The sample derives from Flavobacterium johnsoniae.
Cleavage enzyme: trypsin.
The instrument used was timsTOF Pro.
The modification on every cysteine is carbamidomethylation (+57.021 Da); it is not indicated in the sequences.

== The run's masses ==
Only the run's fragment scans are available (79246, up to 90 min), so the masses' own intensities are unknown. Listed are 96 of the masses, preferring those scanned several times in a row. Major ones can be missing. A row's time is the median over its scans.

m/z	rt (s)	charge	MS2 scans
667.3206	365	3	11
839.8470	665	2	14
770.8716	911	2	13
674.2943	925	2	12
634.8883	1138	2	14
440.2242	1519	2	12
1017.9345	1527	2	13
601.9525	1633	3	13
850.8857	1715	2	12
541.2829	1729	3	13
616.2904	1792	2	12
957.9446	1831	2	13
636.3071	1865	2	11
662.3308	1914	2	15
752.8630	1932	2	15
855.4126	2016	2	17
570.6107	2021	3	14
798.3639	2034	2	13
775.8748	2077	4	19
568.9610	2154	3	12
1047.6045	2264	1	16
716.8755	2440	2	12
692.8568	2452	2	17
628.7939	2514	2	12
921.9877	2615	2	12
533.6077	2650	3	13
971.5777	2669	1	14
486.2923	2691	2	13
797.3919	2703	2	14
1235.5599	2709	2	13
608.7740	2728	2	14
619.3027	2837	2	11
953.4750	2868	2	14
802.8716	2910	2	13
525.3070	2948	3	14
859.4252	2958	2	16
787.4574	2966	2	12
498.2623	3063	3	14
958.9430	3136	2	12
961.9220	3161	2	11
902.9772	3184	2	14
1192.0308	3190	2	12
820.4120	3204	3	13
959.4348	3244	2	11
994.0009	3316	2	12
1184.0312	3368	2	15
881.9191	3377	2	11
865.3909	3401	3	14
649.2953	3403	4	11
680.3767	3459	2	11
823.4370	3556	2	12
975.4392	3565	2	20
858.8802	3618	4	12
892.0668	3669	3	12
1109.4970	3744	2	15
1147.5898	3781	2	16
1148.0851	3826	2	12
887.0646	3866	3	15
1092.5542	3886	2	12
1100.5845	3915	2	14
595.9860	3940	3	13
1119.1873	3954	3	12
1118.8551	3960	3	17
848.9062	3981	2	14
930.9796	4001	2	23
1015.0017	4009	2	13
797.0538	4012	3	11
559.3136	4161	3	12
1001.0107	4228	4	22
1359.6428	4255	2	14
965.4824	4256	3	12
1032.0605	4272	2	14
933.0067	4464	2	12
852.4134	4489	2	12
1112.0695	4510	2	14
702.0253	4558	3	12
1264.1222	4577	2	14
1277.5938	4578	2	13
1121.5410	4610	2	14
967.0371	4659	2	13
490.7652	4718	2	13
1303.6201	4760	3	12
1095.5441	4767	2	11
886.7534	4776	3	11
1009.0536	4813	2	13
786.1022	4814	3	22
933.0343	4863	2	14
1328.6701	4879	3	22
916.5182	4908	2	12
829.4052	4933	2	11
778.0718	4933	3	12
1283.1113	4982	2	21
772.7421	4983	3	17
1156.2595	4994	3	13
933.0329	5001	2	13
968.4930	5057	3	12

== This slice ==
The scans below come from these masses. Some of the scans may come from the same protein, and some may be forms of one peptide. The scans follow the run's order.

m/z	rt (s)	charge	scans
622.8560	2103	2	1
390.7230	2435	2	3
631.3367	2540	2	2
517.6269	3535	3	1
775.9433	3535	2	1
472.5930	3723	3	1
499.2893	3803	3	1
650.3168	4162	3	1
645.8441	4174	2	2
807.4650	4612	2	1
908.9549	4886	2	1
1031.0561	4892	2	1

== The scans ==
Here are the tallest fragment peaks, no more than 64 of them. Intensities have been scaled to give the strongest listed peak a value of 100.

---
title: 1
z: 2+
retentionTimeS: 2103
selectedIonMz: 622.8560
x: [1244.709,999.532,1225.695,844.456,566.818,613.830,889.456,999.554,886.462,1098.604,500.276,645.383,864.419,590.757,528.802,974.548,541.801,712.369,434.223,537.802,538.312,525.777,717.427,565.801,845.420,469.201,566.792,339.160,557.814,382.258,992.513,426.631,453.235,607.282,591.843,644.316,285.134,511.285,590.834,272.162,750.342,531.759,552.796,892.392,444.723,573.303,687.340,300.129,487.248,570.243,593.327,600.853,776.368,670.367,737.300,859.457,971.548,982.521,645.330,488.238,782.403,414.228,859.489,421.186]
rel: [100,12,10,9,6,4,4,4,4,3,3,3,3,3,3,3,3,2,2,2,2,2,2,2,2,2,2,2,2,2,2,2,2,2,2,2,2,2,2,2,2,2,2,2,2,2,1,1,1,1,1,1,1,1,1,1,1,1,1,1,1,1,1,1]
Top candidate: LGTKEDIEIVK
Probability: 90%
Next best: none close
Peak identities: 272.162: b3, 414.228: y7-H2O 2+, 500.276: b9 2+, 511.285: b5-H2O, 528.802: y9-H2O 2+, 537.802: y9 2+, 644.316: b6, 886.462: b8, 982.521: b9-NH3, 999.532: b9, 1098.604: b10, 1244.709: p

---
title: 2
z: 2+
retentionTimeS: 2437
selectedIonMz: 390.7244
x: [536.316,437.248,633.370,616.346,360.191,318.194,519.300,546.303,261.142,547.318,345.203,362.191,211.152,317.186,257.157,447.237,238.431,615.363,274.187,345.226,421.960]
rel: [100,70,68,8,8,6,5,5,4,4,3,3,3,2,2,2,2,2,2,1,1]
Top candidate: FKGSVSR
Probability: 75%
Next best: another sequence or form [25%]
Peak identities: 317.186: y6 2+, 519.300: b5, 615.363: y6-H2O, 616.346: y6-NH3, 633.370: y6

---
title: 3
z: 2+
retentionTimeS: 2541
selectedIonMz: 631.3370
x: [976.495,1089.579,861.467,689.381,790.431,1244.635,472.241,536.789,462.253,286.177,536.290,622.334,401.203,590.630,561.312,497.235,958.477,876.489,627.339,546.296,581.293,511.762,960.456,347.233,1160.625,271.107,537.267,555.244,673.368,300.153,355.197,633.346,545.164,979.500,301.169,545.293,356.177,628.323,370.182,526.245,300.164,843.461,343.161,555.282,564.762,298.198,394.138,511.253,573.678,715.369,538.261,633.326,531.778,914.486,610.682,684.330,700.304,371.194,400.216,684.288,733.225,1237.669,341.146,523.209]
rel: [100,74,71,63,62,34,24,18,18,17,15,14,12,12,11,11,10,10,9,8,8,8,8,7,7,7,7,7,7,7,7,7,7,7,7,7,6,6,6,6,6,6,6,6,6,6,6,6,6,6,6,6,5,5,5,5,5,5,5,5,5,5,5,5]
Top candidate: TALDATQVDSLK
Probability: 99%
Next best: none close
Peak identities: 286.177: b3, 300.153: internal ALD, 343.161: internal QVD, 347.233: y3, 371.194: internal ALDA, 400.216: internal ATQV, 401.203: b4, 462.253: y4, 472.241: b5, 536.290: y10-H2O 2+, 536.789: y10-H2O 2+ isotope, 545.293: y10 2+, 555.282: b6-H2O, 622.334: p-H2O 2+, 689.381: y6, 790.431: y7, 843.461: y8-H2O, 861.467: y8, 958.477: y9-H2O, 976.495: y9, 1089.579: y10, 1160.625: y11

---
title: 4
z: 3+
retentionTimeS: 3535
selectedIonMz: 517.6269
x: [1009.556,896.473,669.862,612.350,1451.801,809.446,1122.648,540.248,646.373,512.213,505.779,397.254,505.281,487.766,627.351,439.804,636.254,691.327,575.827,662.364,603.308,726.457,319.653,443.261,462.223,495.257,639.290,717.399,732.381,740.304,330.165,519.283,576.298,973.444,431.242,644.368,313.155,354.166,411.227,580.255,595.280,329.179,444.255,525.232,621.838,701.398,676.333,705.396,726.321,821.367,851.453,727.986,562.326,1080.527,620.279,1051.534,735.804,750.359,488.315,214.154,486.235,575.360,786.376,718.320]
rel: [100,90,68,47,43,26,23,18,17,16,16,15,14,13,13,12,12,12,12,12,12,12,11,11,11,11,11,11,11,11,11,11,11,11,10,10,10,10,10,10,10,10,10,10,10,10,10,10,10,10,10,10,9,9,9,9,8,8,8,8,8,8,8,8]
Top candidate: VLDTIISYKEELK
Probability: 99%
Next best: none close
Peak identities: 330.165: internal LDT, 411.227: b4-H2O, 505.281: y8 2+, 505.779: y8 2+ isotope, 612.350: y10 2+, 646.373: y5, 669.862: y11 2+, 717.399: y12-H2O 2+, 809.446: y6, 896.473: y7, 1009.556: y8, 1122.648: y9, 1451.801: y12

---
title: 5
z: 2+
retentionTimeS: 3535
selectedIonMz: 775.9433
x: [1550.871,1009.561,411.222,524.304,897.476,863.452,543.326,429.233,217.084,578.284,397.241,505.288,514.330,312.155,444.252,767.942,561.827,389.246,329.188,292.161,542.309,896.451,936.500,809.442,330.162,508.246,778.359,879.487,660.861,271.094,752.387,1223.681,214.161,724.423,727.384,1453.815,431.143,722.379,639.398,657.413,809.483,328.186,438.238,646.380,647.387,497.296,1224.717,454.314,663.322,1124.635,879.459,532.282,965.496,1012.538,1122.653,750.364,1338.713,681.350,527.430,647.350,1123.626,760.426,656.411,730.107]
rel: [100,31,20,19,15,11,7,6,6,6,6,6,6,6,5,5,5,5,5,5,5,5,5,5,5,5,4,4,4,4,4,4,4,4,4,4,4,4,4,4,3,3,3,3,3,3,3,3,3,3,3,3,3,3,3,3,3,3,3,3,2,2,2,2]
The same neutral mass as scan 4, in a different charge state and at about the same time. The peaks in common include scan 4's y5, y6, y8, y8 2+ and y9.
Top candidate: VLDTIISYKEELK
Probability: 90%
Next best: none close
Peak identities: 328.186: b3, 389.246: y3, 411.222: b4-H2O, 429.233: b4, 505.288: y8 2+, 524.304: b5-H2O, 542.309: b5, 561.827: y9 2+, 646.380: y5, 660.861: y11-H2O 2+, 724.423: b7-H2O, 809.442: y6, 879.459: y7-NH3, 1009.561: y8, 1122.653: y9, 1223.681: y10, 1338.713: y11, 1550.871: p

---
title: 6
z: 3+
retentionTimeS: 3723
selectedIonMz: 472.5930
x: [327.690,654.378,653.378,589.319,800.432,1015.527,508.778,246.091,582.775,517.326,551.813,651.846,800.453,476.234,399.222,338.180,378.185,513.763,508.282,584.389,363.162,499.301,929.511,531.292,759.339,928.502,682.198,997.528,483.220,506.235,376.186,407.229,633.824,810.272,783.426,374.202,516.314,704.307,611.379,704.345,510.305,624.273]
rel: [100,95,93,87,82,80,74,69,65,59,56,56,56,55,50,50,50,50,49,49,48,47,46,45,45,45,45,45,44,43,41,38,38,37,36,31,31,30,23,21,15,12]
Top candidate: ISSISQFHDLLR
Probability: 99%
Next best: none close
Peak identities: 516.314: y4, 651.846: y11 2+, 653.378: y5, 783.426: y6-NH3, 800.432: y6, 928.502: y7, 929.511: y7 isotope, 997.528: y8-H2O, 1015.527: y8

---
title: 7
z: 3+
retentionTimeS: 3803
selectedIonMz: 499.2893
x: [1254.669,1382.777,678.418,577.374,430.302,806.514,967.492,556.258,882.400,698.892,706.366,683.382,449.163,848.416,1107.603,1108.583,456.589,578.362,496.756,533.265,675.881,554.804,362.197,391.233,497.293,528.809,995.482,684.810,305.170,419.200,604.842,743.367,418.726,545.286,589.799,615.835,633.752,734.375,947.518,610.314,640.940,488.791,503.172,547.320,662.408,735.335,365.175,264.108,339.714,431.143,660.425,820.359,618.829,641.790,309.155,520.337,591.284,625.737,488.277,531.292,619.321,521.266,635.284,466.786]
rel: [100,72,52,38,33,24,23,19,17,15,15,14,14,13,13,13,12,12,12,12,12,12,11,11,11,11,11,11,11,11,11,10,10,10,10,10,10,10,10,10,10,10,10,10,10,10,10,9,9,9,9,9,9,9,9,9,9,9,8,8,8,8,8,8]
Top candidate: LKFDADKTFGLLK
Probability: 99%
Next best: none close
Peak identities: 339.714: y6 2+, 430.302: y4, 488.277: y9-NH3 2+, 577.374: y5, 610.314: b11-NH3 2+, 618.829: b11 2+, 619.321: y11-NH3 2+, 678.418: y6, 683.382: y12-NH3 2+, 806.514: y7, 1107.603: y10, 1254.669: y11, 1382.777: y12

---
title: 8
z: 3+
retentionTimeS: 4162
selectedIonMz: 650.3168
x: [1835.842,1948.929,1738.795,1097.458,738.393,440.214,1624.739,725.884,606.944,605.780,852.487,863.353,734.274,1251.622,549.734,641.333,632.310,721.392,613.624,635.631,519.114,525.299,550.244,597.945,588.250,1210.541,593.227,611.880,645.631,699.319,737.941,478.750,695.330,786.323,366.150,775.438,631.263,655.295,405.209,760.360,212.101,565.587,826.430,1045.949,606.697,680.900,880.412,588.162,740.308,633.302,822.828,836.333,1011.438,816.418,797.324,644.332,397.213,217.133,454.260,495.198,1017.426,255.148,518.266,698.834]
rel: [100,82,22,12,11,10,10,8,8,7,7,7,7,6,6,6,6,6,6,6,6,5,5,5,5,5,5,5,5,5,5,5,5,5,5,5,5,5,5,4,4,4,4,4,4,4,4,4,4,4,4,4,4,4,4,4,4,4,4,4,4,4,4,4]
Top candidate: IPNDISVISFDDHDSFK
Probability: 99%
Next best: none close
Peak identities: 366.150: y6-NH3 2+, 440.214: b4, 605.780: y10 2+, 633.302: y5, 655.295: y11 2+, 698.834: y12 2+, 721.392: b7-H2O, 852.487: b8, 863.353: y7, 1097.458: y9, 1210.541: y10, 1624.739: y14, 1738.795: y15, 1835.842: y16, 1948.929: p

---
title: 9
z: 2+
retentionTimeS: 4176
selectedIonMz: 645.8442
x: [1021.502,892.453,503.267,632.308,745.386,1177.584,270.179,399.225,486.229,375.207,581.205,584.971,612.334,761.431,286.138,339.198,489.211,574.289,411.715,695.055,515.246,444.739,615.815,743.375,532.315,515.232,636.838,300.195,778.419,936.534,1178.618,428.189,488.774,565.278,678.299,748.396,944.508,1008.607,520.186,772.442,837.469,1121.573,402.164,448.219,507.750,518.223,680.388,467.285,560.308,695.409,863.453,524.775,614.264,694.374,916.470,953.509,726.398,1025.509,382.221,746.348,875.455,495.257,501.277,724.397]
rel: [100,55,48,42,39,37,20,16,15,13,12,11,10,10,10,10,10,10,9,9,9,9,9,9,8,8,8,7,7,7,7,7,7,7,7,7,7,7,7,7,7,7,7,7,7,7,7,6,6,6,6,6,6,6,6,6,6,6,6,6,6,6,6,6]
Top candidate: LGVEFLEQPMK
Probability: 99%
Next best: none close
Peak identities: 270.179: b3, 286.138: internal GVE, 375.207: y3, 399.225: b4, 486.229: y4-NH3, 503.267: y4, 632.308: y5, 636.838: p-H2O 2+, 745.386: y6, 892.453: y7, 916.470: b8, 1021.502: y8, 1177.584: y10

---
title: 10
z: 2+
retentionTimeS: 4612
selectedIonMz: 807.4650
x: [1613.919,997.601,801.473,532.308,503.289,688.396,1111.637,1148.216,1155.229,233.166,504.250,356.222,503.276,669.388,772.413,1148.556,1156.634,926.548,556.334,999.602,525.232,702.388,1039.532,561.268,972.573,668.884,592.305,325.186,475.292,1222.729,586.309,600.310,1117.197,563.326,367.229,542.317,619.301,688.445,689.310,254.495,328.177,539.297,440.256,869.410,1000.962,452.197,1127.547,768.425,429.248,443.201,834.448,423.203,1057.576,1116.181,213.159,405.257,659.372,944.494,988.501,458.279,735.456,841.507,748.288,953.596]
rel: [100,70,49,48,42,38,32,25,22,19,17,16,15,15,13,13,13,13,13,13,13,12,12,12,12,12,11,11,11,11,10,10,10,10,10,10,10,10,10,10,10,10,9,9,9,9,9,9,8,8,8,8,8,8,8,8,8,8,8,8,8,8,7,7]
Top candidate: LFLENPVLGVGAGLSK
Probability: 90%
Next best: none close
Peak identities: 233.166: a2, 475.292: y5, 503.289: b4, 532.308: y6, 556.334: y12 2+, 600.310: b5-NH3, 668.884: y14-NH3 2+, 669.388: y14-NH3 2+ isotope, 688.396: y8, 801.473: y9, 926.548: b8, 997.601: y11, 1111.637: y12, 1613.919: p

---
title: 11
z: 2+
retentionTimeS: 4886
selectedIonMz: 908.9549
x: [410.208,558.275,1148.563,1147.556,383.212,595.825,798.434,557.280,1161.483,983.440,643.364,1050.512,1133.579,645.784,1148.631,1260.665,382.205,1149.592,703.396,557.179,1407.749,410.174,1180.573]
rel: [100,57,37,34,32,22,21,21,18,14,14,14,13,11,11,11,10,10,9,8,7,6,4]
Top candidate: (-17.03)-QNAIFIPSEMITNDIK
Probability: 90%
Next best: none close
Peak identities: 410.208: b4, 557.280: b5, 703.396: y6, 1050.512: y9, 1147.556: y10, 1148.563: y10 isotope, 1260.665: y11, 1407.749: y12

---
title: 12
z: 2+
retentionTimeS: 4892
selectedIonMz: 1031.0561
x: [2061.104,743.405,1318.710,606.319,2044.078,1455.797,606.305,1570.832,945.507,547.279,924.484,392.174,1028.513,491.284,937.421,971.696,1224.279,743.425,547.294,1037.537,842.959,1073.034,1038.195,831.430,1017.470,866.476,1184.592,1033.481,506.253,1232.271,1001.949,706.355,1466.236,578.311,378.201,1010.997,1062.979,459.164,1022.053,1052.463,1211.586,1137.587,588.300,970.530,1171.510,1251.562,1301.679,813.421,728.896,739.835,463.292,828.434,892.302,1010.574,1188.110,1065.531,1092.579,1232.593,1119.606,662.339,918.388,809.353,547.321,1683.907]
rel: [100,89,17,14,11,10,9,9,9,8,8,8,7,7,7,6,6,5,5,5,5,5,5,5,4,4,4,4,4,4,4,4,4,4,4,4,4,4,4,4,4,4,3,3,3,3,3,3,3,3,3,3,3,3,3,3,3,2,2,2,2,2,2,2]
Top candidate: TIYIDPQLFNIPVSIGDR
Probability: 90%
Next best: none close
Peak identities: 378.201: b3, 463.292: a4, 491.284: b4, 547.279: y5, 588.300: b5-H2O, 606.319: b5, 743.405: y7, 813.421: b7-H2O, 831.430: b7, 970.530: y9, 1022.053: p-H2O 2+, 1301.679: b11-NH3, 1318.710: b11, 1455.797: y13, 1570.832: y14, 1683.907: y15, 2061.104: p

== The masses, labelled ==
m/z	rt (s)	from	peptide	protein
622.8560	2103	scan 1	LGTKEDIEIVK	Fjoh_2168
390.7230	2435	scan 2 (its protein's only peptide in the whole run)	FKGSVSR (uncertain)	Leucine Rich Repeat (A0A1M5FPR9), if the peptide is right (rests on one peptide)
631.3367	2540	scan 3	TALDATQVDSLK	Prokaryotic RING finger family 4 (A5FAM6)
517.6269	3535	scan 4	VLDTIISYKEELK	purE
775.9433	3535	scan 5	VLDTIISYKEELK	purE
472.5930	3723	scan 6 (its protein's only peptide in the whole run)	ISSISQFHDLLR	Transcriptional regulator, AraC family (A0A1M5GZX7) (rests on one peptide)
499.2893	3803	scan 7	LKFDADKTFGLLK	Prokaryotic RING finger family 4 (A5FAM6)
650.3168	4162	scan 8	IPNDISVISFDDHDSFK	Transcriptional regulator, LacI family (A5FGE3)
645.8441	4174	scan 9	LGVEFLEQPMK	Fjoh_2168
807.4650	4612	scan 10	LFLENPVLGVGAGLSK	O-antigen ligase-related domain-containing protein (A5FN97)
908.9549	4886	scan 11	(-17.03)-QNAIFIPSEMITNDIK	Prokaryotic RING finger family 4 (A5FAM6)
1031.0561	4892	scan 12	TIYIDPQLFNIPVSIGDR	Prokaryotic RING finger family 4 (A5FAM6)

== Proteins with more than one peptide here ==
- Scans 1 and 9: 2 peptides of L-Ala-D/L-amino acid epimerase (Fjoh_2168, A5FHW9). These scans cover residues 155-165 and 198-208 of its 336 residues.
- Scans 3, 7, 11 and 12: 4 peptides of Prokaryotic RING finger family 4 (Fjoh_4747, A5FAM6). These scans cover residues 13-28, 179-190, 366-378 and 487-504 of its 746 residues.